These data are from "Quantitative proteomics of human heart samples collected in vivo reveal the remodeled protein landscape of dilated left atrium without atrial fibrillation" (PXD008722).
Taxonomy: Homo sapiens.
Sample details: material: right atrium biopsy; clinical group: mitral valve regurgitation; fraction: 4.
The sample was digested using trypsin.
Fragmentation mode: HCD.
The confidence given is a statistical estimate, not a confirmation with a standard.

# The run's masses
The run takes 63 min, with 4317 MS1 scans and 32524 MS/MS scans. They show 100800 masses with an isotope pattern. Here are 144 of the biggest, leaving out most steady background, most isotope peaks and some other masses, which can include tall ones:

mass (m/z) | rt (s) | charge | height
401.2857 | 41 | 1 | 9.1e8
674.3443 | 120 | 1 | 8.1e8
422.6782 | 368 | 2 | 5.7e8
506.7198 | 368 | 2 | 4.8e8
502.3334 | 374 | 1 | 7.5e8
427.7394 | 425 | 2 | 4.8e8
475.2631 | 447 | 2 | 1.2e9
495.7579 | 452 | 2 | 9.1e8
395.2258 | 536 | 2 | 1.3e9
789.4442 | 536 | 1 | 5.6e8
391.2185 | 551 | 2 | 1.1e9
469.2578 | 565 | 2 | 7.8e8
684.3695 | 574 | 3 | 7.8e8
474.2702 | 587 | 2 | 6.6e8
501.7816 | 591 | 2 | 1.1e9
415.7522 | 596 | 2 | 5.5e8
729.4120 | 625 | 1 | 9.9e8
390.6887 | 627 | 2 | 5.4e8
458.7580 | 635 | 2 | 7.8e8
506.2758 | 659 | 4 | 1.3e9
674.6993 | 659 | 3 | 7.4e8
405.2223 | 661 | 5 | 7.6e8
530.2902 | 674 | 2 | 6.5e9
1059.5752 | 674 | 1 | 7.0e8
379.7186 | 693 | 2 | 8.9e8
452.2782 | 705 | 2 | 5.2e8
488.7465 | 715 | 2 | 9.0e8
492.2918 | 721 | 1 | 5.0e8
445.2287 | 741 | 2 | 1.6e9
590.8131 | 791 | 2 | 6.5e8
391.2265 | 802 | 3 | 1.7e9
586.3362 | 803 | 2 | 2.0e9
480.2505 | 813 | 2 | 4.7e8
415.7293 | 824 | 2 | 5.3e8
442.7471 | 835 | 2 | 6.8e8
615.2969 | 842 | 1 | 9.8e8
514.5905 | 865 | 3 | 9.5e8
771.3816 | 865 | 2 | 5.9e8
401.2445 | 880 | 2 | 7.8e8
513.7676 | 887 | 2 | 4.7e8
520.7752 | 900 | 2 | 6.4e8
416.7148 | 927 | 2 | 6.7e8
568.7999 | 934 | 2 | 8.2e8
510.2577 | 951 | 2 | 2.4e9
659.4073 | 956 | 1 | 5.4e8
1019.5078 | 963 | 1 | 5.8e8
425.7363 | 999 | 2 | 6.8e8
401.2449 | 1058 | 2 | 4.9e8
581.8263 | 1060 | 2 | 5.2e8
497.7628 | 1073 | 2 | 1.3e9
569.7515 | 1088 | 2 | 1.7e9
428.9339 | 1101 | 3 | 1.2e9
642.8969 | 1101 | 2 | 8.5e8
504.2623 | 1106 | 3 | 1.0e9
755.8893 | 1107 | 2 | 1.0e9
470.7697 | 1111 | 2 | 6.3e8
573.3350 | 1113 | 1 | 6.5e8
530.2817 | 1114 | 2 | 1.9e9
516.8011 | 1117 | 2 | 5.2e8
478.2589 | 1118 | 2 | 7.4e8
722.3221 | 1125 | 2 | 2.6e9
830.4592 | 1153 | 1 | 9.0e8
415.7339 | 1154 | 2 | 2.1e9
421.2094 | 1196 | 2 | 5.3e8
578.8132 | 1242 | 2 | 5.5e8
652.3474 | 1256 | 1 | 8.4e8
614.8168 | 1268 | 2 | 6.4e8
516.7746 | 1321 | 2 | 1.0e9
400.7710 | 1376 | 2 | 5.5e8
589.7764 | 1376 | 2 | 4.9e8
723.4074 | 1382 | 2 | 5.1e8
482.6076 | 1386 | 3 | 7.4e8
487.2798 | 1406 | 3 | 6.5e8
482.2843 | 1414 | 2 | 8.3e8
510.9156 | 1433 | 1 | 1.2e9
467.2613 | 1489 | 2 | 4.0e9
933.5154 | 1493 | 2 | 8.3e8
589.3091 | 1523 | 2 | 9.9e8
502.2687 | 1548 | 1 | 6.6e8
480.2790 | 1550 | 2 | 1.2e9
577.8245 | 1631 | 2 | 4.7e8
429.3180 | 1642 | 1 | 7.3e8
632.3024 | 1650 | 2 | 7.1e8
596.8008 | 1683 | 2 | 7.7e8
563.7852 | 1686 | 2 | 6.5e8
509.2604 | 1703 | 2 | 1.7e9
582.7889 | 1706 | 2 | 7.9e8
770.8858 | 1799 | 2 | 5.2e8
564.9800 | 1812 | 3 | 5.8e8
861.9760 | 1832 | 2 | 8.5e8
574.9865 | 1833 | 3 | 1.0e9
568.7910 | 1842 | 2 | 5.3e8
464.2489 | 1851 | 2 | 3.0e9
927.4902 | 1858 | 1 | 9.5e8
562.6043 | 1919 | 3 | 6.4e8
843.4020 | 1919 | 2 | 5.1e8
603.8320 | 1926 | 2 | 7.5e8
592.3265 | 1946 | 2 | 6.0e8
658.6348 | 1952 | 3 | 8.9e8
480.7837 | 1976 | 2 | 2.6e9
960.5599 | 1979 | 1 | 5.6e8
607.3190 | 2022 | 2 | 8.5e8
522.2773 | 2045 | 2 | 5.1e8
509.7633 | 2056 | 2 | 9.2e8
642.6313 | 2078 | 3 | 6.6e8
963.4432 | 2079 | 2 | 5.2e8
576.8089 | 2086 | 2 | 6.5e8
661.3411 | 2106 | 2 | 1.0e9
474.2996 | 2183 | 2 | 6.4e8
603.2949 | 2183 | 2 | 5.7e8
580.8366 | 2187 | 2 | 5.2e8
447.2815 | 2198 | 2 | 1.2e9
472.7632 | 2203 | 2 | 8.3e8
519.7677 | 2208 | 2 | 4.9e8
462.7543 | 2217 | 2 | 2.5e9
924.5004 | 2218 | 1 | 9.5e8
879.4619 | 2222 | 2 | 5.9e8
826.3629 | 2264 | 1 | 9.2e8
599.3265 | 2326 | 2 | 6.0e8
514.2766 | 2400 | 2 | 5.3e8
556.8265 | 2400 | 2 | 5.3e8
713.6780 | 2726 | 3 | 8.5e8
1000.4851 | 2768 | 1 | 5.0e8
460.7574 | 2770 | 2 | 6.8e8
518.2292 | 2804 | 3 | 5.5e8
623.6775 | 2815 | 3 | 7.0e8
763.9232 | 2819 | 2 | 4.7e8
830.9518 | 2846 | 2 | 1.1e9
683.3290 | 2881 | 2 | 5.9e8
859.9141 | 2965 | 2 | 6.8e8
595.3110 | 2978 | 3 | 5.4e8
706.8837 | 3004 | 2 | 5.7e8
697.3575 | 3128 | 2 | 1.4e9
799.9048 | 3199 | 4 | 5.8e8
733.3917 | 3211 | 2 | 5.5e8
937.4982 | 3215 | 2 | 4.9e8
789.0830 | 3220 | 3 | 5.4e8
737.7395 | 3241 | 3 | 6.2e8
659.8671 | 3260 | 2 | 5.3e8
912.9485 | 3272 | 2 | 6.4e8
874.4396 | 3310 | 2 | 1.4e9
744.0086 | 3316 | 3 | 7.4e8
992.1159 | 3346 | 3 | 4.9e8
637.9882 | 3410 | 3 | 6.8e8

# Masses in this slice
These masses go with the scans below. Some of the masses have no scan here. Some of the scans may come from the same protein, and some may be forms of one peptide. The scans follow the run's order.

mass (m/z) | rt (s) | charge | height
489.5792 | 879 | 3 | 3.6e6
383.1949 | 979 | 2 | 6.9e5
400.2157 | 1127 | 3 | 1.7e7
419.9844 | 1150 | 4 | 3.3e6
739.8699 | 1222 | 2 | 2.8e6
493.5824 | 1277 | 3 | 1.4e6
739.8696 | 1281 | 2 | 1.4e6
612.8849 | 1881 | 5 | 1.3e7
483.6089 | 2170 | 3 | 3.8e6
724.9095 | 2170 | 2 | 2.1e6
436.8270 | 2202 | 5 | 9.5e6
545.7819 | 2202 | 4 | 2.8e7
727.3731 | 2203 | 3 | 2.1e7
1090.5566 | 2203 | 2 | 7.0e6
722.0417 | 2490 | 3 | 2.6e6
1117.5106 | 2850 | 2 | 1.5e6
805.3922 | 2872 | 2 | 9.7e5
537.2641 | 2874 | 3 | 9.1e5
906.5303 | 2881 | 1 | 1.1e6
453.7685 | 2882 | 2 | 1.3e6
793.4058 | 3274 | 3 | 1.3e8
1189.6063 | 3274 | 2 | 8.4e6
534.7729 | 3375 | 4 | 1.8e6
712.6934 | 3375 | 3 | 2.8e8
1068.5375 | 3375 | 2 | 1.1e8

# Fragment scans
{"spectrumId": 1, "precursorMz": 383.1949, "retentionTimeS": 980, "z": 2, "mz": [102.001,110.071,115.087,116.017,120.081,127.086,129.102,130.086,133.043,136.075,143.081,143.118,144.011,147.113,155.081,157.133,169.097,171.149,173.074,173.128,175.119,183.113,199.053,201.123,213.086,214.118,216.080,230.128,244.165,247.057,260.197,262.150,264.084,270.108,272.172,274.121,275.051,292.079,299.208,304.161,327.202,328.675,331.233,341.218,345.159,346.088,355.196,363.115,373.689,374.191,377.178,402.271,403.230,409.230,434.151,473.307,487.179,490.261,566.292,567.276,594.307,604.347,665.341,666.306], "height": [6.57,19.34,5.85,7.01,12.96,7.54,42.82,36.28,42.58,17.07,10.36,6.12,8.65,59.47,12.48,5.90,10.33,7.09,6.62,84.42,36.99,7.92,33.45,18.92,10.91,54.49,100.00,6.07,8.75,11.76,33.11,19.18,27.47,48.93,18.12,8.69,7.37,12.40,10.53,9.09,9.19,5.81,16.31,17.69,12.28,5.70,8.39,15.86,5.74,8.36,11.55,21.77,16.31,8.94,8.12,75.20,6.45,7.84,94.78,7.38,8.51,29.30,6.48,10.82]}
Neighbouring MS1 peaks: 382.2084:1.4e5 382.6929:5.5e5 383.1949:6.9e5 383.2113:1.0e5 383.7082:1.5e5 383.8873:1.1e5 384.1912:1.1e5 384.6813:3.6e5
Peak identities:
129.102 y1-H2O
130.086 y1-NH3
133.043 a1
147.113 y1
214.118 internal AAA
260.197 y2
264.084 a2
274.121 internal MAA
292.079 b2
327.202 internal AAAL
331.233 y3
345.159 internal MAAA
363.115 b3
373.689 p-H2O^2
374.191 p-H2O^2 M+1
402.271 y4
434.151 b4
473.307 y5
487.179 b5-H2O
604.347 y6
Proposed peptide: C(+57.02)MAAALK with an M+1 precursor (prob. 99%)
From: 3-oxoacyl-[acyl-carrier-protein] synthase, mitochondrial (OXSM, Q9NWU1)

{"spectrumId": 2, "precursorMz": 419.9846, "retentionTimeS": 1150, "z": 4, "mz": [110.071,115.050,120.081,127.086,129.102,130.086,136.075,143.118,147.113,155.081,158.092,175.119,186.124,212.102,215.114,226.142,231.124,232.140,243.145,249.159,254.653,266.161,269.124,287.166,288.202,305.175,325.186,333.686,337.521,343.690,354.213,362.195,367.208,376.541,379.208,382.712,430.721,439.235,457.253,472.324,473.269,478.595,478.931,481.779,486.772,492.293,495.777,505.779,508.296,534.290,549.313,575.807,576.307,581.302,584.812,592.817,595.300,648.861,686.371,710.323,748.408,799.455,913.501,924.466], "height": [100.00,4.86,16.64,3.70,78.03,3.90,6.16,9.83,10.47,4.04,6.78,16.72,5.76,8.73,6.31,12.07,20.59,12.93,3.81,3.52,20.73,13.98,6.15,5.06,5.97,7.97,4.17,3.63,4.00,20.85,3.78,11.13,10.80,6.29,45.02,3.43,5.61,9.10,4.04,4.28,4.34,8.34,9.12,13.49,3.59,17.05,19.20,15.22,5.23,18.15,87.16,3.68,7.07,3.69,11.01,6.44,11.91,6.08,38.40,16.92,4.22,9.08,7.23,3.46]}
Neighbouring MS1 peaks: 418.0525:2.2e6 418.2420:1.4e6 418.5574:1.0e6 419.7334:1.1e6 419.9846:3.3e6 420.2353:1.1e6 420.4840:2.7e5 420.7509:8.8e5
Peak identities:
110.071 immonium H
115.050 b2
120.081 immonium F
127.086 internal GP-CO
155.081 internal GP
158.092 y1-NH3
175.119 y1
186.124 internal GK
212.102 internal PN
215.114 y2-NH3
232.140 y2
243.145 b3
254.653 b5^2
266.161 internal KH
269.124 internal GPN
305.175 b6^2
325.186 internal PNL
333.686 b7^2
337.521 y9^3
343.690 y6^2
362.195 b4-H2O
367.208 internal HKT
376.541 b11^3
379.208 y3
430.721 b9-NH3^2
439.235 b9^2
457.253 y8^2
478.595 y13^3
478.931 y13^3 M+1
486.772 b10-H2O^2
492.293 y4
495.777 b10^2
505.779 y9^2
508.296 b5
534.290 y10^2
549.313 y5
575.807 y11-H2O^2
576.307 y11-H2O^2 M+1
584.812 y11^2
592.817 b12^2
648.861 y12^2
686.371 y6
799.455 y7
913.501 y8
Proposed peptide: GGKHKTGPNLHGLFGR with an M+1 precursor (prob. 99%)
From: Cytochrome c (CYCS, P99999)

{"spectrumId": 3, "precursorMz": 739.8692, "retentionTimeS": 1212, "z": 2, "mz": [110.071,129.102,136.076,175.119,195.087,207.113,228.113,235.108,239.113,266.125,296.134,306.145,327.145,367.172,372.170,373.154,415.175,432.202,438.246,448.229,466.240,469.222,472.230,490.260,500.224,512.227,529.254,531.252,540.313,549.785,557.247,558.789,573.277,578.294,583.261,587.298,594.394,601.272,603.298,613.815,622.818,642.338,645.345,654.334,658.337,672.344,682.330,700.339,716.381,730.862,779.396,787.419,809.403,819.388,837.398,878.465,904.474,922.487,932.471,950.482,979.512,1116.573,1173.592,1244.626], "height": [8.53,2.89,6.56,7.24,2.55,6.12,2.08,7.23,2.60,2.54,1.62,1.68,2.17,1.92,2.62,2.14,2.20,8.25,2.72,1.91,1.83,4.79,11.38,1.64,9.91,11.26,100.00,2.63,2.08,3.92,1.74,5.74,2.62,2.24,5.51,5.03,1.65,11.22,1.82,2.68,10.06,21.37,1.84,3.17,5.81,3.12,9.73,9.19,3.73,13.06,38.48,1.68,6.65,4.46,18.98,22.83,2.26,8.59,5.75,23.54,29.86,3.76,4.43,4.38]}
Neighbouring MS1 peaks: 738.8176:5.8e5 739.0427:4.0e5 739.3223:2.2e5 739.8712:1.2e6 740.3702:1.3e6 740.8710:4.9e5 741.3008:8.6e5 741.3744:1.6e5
Peak identities:
110.071 immonium H
136.076 immonium Y
175.119 y1
195.087 internal GH
207.113 a2
235.108 b2
239.113 internal HT
266.125 internal AGH
296.134 internal GHT
306.145 b3
367.172 internal AGHT
415.175 y3-NH3
432.202 y3
472.230 a5
490.260 y8^2
500.224 b5
512.227 y4-NH3
529.254 y4
549.785 y9-H2O^2
558.789 y9^2
573.277 a6
578.294 y10-H2O^2
583.261 b6-H2O
587.298 y10^2
601.272 b6
613.815 y11-H2O^2
622.818 y11^2
642.338 y5
658.337 y12^2
672.344 a7
682.330 b7-H2O
700.339 b7
730.862 p-H2O^2
779.396 y6
809.403 a8
819.388 b8-H2O
837.398 b8
878.465 y7
922.487 a9
932.471 b9-H2O
950.482 b9
979.512 y8
1116.573 y9
1173.592 y10
1244.626 y11
Proposed peptide: YAAGHTVHLPPC(+57.02)R (prob. 99%)
From: Fibulin-2 (FBLN2, P98095)

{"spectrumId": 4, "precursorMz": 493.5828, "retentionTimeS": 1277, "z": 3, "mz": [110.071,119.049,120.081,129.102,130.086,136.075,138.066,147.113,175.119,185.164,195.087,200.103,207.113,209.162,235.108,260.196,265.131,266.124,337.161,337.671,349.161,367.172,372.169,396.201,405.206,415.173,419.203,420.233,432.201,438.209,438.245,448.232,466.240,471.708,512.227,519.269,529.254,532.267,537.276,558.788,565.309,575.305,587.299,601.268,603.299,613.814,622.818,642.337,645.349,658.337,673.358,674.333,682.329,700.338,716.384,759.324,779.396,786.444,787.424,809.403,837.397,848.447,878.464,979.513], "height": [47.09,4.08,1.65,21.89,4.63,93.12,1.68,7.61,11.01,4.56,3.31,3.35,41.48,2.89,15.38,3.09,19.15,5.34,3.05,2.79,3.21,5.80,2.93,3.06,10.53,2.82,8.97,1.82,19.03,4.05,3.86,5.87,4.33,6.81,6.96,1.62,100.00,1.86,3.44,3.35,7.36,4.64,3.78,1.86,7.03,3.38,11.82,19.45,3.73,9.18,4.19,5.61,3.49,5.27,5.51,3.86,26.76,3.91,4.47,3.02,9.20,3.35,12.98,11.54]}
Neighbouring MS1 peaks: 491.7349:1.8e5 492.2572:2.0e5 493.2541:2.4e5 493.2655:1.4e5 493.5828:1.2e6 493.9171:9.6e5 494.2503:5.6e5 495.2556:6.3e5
The same neutral mass as scan 3, in a different charge state. Shared peaks include scan 3's y5, y6, y7, y8, y9^2, y10^2, y11^2 and y12^2.
Peak identities:
110.071 immonium H
136.075 immonium Y
175.119 y1
195.087 internal GH
200.103 internal AAG
207.113 a2
235.108 b2
265.131 y4^2
266.124 internal AGH
337.161 internal AAGH
367.172 internal AGHT
415.173 y3-NH3
419.203 b8^2
432.201 y3
512.227 y4-NH3
529.254 y4
558.788 y9^2
587.299 y10^2
601.268 b6
613.814 y11-H2O^2
622.818 y11^2
642.337 y5
658.337 y12^2
682.329 b7-H2O
700.338 b7
779.396 y6
809.403 a8
837.397 b8
878.464 y7
979.513 y8
Proposed peptide: YAAGHTVHLPPC(+57.02)R (prob. 99%)
From: Fibulin-2 (FBLN2, P98095)

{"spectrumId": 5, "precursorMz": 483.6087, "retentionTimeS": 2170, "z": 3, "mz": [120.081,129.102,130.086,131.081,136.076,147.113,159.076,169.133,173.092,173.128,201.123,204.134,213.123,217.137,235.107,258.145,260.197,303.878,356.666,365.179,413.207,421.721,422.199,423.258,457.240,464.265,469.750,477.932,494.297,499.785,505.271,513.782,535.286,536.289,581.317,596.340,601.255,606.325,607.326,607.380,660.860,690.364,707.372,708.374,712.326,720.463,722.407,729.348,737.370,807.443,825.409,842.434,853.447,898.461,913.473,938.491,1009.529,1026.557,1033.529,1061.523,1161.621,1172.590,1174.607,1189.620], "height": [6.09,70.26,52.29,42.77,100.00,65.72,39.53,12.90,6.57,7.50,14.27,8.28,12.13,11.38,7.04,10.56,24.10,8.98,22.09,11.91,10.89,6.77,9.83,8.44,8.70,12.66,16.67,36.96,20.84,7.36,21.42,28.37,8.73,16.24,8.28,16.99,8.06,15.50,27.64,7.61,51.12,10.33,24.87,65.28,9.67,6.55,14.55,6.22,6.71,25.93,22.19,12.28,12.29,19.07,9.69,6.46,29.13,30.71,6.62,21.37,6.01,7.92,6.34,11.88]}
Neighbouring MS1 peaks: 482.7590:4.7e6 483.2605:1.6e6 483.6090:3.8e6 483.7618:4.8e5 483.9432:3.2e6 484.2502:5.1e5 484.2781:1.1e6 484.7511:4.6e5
Peak identities:
129.102 y1-H2O
130.086 y1-NH3
136.076 immonium Y
147.113 y1
235.107 internal AY
258.145 b2
260.197 y2
356.666 b6-NH3^2
365.179 b6^2
413.207 b7-NH3^2
421.721 b7^2
423.258 y3
469.750 b8-NH3^2
477.932 p-NH3^3
494.297 y4
505.271 b9-NH3^2
513.782 b9^2
596.340 y10^2
607.380 y5
660.860 y11^2
712.326 b6-NH3
720.463 y6
729.348 b6
825.409 b7-NH3
842.434 b7
938.491 b8-NH3
1009.529 b9-NH3
1026.557 b9
1161.621 a10
1172.590 b10-NH3
1189.620 b10
Proposed peptide: KEERADLIAYLK (prob. 99%)
From: Cytochrome c (CYCS, P99999)

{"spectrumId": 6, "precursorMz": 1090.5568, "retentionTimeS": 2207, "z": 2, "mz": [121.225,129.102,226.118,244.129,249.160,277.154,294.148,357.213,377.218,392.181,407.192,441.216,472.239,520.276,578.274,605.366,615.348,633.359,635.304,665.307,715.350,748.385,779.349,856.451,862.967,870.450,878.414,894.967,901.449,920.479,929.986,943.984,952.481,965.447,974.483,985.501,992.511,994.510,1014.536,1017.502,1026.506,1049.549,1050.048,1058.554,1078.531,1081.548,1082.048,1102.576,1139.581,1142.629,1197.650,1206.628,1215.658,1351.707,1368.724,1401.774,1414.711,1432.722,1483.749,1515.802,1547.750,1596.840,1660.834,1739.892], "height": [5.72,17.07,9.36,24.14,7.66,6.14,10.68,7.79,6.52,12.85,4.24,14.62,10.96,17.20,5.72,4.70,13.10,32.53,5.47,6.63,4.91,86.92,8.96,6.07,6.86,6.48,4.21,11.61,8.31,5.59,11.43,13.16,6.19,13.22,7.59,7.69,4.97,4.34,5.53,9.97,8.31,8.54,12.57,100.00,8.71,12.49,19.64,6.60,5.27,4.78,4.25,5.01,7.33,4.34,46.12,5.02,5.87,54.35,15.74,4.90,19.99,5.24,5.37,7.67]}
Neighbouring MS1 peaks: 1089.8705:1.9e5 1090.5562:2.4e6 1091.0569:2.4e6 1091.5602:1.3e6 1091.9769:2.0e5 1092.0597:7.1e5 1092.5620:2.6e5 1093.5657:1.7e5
Peak identities:
129.102 y1-H2O
244.129 internal DK
249.160 a2
277.154 b2
294.148 y2
357.213 internal DKI
377.218 y3-CH4SO
392.181 b3
407.192 internal YDK
441.216 y3
472.239 internal DKID
520.276 b4
578.274 y4
605.366 a5
615.348 b5-H2O
633.359 b5
665.307 y5
715.350 y6-CH4SO
748.385 b6
779.349 y6
862.967 y15-CH4SO^2
870.450 b15^2
878.414 y7
894.967 y15^2
901.449 y8-CH4SO
920.479 y16-CH4SO^2
943.984 b16^2
952.481 y16^2
965.447 y8
974.483 b8
1014.536 y9-CH4SO
1017.502 b17^2
1058.554 p-CH4SO^2
1078.531 y9
1081.548 p-H2O^2
1082.048 p-NH3^2
1102.576 b9
1142.629 y10-CH4SO
1197.650 b10-H2O
1206.628 y10
1215.658 b10
1368.724 y12-CH4SO
1414.711 y12-H2O
1432.722 y12
1483.749 y13-CH4SO
1515.802 b13
1547.750 y13
1596.840 y14-CH4SO
1660.834 y14
1739.892 b15
Proposed peptide: LYDKIDPEKLSVNSHFM(+15.99)K (prob. 99%)
From: Acyl carrier protein, mitochondrial (NDUFAB1, O14561)

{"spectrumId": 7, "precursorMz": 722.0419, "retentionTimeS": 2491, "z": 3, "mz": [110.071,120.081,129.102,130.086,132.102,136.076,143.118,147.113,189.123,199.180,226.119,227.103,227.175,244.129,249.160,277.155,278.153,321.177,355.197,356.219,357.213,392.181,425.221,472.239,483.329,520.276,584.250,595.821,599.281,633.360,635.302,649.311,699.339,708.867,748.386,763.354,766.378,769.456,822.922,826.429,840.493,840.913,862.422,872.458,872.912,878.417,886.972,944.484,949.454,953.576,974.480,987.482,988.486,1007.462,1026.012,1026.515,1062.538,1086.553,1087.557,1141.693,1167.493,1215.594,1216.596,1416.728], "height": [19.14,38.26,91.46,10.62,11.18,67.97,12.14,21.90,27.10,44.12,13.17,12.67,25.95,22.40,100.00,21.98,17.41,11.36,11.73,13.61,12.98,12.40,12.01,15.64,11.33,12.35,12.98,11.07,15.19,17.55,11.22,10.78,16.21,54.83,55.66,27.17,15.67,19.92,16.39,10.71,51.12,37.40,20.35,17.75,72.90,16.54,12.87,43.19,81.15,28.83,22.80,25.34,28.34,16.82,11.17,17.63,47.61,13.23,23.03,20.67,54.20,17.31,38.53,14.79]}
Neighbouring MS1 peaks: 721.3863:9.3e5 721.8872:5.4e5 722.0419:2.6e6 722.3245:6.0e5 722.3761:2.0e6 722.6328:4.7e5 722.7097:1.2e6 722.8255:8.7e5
Compared with scan 6, this peptide measures about 16.00 Da lighter. Shared peaks include that scan's b2, b3, b4, b5, b6 and b8. Shifted by that mass: that scan's y2 to 278.153, y3 to 425.221, y5 to 649.311, y6 to 763.354, y7 to 862.422.
Peak identities:
110.071 immonium H
120.081 immonium F
129.102 y1-H2O
130.086 y1-NH3
136.076 immonium Y
147.113 y1
227.103 internal PE
244.129 internal DK
249.160 a2
277.155 b2
278.153 y2
355.197 internal PEK
357.213 internal DKI
392.181 b3
425.221 y3
472.239 internal DKID
520.276 b4
595.821 y10^2
633.360 b5
649.311 y5
708.867 y12^2
748.386 b6
763.354 y6
766.378 y13^2
822.922 y14^2
862.422 y7
886.972 y15^2
944.484 y16^2
949.454 y8
974.480 b8
1026.012 y17^2
1026.515 y17^2 M+1
1062.538 y9
1416.728 y12
Proposed peptide: LYDKIDPEKLSVNSHFMK (prob. 99%)
From: Acyl carrier protein, mitochondrial (NDUFAB1, O14561)
Another precursor seems to contribute: YIC(+57.02)ENQDSISSK, charge 2, m/z 722.32; its peaks: y3 321.177, y8 878.417, y9 1007.462, y10 1167.493

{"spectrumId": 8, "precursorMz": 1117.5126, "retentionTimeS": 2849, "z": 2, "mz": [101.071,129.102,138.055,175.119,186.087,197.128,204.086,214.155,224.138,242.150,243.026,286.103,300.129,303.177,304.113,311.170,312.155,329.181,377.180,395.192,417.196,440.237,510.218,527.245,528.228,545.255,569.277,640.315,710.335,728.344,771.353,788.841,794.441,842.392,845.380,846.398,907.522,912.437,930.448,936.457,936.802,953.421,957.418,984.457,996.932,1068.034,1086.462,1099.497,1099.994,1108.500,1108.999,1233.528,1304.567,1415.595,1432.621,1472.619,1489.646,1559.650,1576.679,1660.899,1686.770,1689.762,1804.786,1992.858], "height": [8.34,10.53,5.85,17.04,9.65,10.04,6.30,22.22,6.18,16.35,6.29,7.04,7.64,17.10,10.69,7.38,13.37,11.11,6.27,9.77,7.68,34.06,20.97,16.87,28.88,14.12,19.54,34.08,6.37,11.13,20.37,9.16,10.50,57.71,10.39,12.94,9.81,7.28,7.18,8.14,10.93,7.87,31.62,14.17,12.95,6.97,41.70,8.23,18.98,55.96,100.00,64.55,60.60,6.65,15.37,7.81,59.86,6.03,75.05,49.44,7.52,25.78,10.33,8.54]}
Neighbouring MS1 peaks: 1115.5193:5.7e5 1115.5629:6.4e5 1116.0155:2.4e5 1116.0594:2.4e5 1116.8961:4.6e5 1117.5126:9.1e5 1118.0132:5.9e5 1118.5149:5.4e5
Peak identities:
101.071 a1
175.119 y1
186.087 internal GQ
214.155 a2
224.138 b2-H2O
242.150 b2
286.103 internal STD-H2O
303.177 y2
304.113 internal STD
311.170 b3-H2O
312.155 b3-NH3
329.181 b3
417.196 internal LSTD
440.237 y3
527.245 b5-H2O
528.228 b5-NH3
545.255 b5
569.277 y4
640.315 y5
728.344 b7-NH3
771.353 y6
788.841 y14^2
842.392 y7
845.380 y15^2
912.437 b9-H2O
930.448 b9
953.421 y17^2
957.418 y8
984.457 b10-NH3
996.932 y18^2
1086.462 y9
1108.500 p-H2O^2
1108.999 p-NH3^2
1233.528 y10
1304.567 y11
1415.595 y12-NH3
1432.621 y12
1472.619 y13-NH3
1489.646 y13
1559.650 y14-NH3
1576.679 y14
1689.762 y15
1804.786 y16
1992.858 y18
Proposed peptide: QLSTDLSGQAFEDAMAEHQR (prob. 99%)
From: Myomesin-3 (MYOM3, Q5VTT5)

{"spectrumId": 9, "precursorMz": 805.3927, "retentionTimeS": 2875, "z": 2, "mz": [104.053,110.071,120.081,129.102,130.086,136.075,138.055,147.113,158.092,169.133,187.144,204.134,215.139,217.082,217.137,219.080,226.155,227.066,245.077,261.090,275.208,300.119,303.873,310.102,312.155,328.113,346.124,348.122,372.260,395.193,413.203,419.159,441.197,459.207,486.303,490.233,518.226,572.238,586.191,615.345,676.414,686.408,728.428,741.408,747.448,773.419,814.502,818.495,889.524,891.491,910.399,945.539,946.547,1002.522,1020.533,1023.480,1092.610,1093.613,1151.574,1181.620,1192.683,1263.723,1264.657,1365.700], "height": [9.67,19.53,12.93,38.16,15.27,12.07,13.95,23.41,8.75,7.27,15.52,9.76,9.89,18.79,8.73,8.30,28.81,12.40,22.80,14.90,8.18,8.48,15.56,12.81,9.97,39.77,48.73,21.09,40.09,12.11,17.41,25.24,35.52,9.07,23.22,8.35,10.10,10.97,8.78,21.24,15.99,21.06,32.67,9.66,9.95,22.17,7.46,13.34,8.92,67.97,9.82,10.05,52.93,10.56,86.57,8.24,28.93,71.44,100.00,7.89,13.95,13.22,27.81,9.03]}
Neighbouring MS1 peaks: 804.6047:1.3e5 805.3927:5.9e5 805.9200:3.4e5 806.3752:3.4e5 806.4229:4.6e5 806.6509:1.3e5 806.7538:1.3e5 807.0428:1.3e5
Peak identities:
104.053 immonium M
129.102 y1-H2O
130.086 y1-NH3
136.075 immonium Y
147.113 y1
187.144 internal TL-CO
215.139 internal TL
217.082 a2
226.155 internal PK
227.066 b2-H2O
245.077 b2
261.090 internal ME
275.208 y2
328.113 b3-H2O
346.124 b3
372.260 y3
441.197 b4-H2O
459.207 b4
486.303 y4
572.238 b5-H2O
615.345 y5
728.428 y6
891.491 y7
1002.522 y8-H2O
1020.533 y8
1151.574 y9
1264.657 y10
1365.700 y11
Proposed peptide: EDTLMEYLENPKK (prob. 99%)
From: Cytochrome c (CYCS, P99999)

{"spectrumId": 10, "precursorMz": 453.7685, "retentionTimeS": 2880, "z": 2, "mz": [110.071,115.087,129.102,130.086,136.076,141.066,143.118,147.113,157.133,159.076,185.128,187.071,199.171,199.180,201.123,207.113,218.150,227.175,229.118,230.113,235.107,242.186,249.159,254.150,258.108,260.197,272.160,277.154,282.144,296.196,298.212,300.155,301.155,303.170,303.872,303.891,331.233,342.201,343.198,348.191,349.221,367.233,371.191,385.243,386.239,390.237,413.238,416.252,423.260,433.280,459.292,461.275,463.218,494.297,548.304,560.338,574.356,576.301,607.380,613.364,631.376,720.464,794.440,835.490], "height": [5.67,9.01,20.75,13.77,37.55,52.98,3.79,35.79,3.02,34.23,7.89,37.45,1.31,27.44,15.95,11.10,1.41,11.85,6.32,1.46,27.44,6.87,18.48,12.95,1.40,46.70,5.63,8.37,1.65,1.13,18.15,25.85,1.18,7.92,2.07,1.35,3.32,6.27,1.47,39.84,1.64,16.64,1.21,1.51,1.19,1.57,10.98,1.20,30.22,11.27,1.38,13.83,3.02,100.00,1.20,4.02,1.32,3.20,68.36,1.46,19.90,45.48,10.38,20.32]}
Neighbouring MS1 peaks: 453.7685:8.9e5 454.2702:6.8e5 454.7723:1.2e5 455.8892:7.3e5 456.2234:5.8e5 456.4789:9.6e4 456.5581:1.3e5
Relative to scan 5, the neutral mass is about 542.28 Da lighter. Shared peaks include that scan's y1, y2, y3, y4, y5 and y6. Shifted by that mass: that scan's b6 to 187.071 (b2 here), b7 to 300.155 (b3 here).
Peak identities:
129.102 y1-H2O
130.086 y1-NH3
136.076 immonium Y
147.113 y1
157.133 internal IA-CO
159.076 a2
185.128 internal IA
187.071 b2
199.180 internal LI-CO
201.123 internal DL-CO
207.113 internal AY-CO
227.175 internal LI
229.118 internal DL
235.107 internal AY
242.186 y2-H2O
249.159 internal YL-CO
260.197 y2
272.160 a3
277.154 internal YL
282.144 b3-H2O
298.212 internal LIA
300.155 b3
342.201 internal DLI
348.191 internal IAY
385.243 a4
413.238 b4
423.260 y3
461.275 internal LIAY
494.297 y4
607.380 y5
720.464 y6
835.490 y7
Proposed peptide: ADLIAYLK (prob. 99%)
From: Cytochrome c (CYCS, P99999)

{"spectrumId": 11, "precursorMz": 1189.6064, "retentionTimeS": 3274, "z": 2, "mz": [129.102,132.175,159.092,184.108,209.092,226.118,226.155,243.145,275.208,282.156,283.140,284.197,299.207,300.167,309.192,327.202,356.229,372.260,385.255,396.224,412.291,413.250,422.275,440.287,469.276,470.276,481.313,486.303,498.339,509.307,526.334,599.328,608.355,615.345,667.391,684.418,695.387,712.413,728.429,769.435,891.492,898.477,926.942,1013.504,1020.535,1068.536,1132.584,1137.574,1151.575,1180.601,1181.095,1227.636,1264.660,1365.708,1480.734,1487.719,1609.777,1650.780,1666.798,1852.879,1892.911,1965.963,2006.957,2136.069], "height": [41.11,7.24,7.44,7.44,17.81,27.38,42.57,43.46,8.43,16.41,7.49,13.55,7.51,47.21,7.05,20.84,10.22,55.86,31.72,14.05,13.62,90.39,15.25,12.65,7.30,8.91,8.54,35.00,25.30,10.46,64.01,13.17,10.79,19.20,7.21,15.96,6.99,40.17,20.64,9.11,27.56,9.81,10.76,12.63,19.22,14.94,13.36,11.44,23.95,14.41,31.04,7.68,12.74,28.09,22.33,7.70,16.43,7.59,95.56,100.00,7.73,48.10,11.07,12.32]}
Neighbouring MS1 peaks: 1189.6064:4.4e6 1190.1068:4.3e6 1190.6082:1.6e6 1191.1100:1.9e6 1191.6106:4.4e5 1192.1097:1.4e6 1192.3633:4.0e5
Compared with scan 9, this peptide measures about 768.43 Da heavier. Shared peaks include that scan's y4, y5, y6, y7, y8, y9, y10 and y11. Shifted by that mass: scan 9's b2 to 1013.504 (b9 here), b4 to 1227.636 (b11 here).
Peak identities:
129.102 y1-H2O
159.092 immonium W
226.118 b2-NH3
226.155 internal PK
243.145 b2
275.208 y2
282.156 b3-H2O
283.140 b3-NH3
284.197 internal GII
299.207 internal KGI
300.167 b3
372.260 y3
385.255 a4
396.224 b4-NH3
412.291 internal KGII
413.250 b4
469.276 y4-NH3
470.276 internal GIIW
486.303 y4
498.339 a5
509.307 b5-NH3
526.334 b5
615.345 y5
684.418 a6
695.387 b6-NH3
712.413 b6
728.429 y6
769.435 b7
891.492 y7
898.477 b8
926.942 y15^2
1013.504 b9
1020.535 y8
1068.536 y18^2
1132.584 y19^2
1151.575 y9
1180.601 p-H2O^2
1181.095 p-NH3^2
1227.636 b11
1264.660 y10
1365.708 y11
1480.734 y12
1487.719 b13
1609.777 y13
1650.780 b14
1666.798 y14
1852.879 y15
1892.911 b16
1965.963 y16
2006.957 b17
2136.069 y18
Proposed peptide: NKGIIWGEDTLMEYLENPKK (prob. 99%)
From: Cytochrome c (CYCS, P99999)

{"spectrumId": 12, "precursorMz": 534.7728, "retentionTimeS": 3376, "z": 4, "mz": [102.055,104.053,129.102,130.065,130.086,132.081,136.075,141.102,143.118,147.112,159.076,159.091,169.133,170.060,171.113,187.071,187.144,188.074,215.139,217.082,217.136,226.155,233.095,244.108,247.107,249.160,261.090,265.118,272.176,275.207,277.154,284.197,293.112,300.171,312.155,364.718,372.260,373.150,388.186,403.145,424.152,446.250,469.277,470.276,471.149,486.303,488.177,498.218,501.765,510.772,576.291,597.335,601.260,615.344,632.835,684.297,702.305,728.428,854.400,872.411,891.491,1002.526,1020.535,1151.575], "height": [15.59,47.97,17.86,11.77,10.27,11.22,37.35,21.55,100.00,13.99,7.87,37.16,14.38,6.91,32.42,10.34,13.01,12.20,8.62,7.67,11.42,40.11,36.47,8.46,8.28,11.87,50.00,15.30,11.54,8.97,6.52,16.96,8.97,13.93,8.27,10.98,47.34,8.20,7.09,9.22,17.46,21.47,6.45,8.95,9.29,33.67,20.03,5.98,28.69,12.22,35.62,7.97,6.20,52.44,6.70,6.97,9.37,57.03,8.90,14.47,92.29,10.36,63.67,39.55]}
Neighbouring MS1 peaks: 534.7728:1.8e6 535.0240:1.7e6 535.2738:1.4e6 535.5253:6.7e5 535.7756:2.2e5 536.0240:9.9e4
Compared with scan 11, this peptide measures about 242.14 Da lighter. Shared peaks include that scan's y2, y3, y4, y5, y6, y7, y8 and y9. Shifted by that mass: scan 11's b4 to 171.113 (b2 here), b5 to 284.197 (b3 here), b6 to 470.276 (b4 here).
Peak identities:
102.055 immonium E
104.053 immonium M
129.102 y1-H2O
130.086 y1-NH3
136.075 immonium Y
143.118 a2
147.112 y1
159.076 internal GE-CO
159.091 immonium W
171.113 b2
187.071 internal GE
187.144 internal TL-CO
215.139 internal TL
217.082 internal DT
226.155 internal PK
233.095 internal ME-CO
244.108 internal WG
249.160 internal YL-CO
261.090 internal ME
265.118 internal EY-CO
272.176 internal IW-CO
275.207 y2
277.154 internal YL
284.197 b3
293.112 internal EY
300.171 internal IW
364.718 y6^2
372.260 y3
373.150 internal WGE
403.145 internal GEDT
424.152 internal MEY
446.250 y7^2
469.277 y4-NH3
470.276 b4
486.303 y4
488.177 internal WGED
501.765 y8-H2O^2
510.772 y8^2
576.291 y9^2
597.335 y5-H2O
615.344 y5
632.835 y10^2
728.428 y6
854.400 b8-H2O
872.411 b8
891.491 y7
1002.526 y8-H2O
1020.535 y8
1151.575 y9
Proposed peptide: GIIWGEDTLMEYLENPKK (prob. 99%)
From: Cytochrome c (CYCS, P99999)

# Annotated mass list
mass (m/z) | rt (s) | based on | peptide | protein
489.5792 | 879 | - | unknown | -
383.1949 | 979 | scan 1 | C(+57.02)MAAALK with an M+1 precursor | OXSM
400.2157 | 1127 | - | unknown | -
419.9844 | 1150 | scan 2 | GGKHKTGPNLHGLFGR with an M+1 precursor | CYCS
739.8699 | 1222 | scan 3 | YAAGHTVHLPPC(+57.02)R | FBLN2
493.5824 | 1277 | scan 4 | YAAGHTVHLPPC(+57.02)R | FBLN2
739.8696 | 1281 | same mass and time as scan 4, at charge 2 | YAAGHTVHLPPC(+57.02)R | FBLN2
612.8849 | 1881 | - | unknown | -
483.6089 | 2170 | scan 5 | KEERADLIAYLK | CYCS
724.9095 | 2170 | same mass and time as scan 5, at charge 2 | KEERADLIAYLK | CYCS
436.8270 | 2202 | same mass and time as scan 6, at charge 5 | LYDKIDPEKLSVNSHFM(+15.99)K | NDUFAB1
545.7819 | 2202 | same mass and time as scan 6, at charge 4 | LYDKIDPEKLSVNSHFM(+15.99)K | NDUFAB1
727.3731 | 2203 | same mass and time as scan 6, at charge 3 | LYDKIDPEKLSVNSHFM(+15.99)K | NDUFAB1
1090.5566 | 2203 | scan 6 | LYDKIDPEKLSVNSHFM(+15.99)K | NDUFAB1
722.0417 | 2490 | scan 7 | LYDKIDPEKLSVNSHFMK | NDUFAB1
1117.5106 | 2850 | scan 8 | QLSTDLSGQAFEDAMAEHQR | MYOM3
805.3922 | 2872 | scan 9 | EDTLMEYLENPKK | CYCS
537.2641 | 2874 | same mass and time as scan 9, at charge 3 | EDTLMEYLENPKK | CYCS
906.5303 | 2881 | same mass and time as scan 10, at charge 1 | ADLIAYLK | CYCS
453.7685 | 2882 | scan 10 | ADLIAYLK | CYCS
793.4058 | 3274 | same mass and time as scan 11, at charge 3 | NKGIIWGEDTLMEYLENPKK | CYCS
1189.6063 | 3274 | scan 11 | NKGIIWGEDTLMEYLENPKK | CYCS
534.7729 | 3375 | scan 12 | GIIWGEDTLMEYLENPKK | CYCS
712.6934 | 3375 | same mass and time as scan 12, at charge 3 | GIIWGEDTLMEYLENPKK | CYCS
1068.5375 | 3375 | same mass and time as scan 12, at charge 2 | GIIWGEDTLMEYLENPKK | CYCS

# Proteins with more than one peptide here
- Scans 2, 5, 9, 10, 11 and 12: 6 peptides of Cytochrome c (CYCS, P99999). These scans cover residues 24-39, 55-74 and 89-100 of its 105 residues.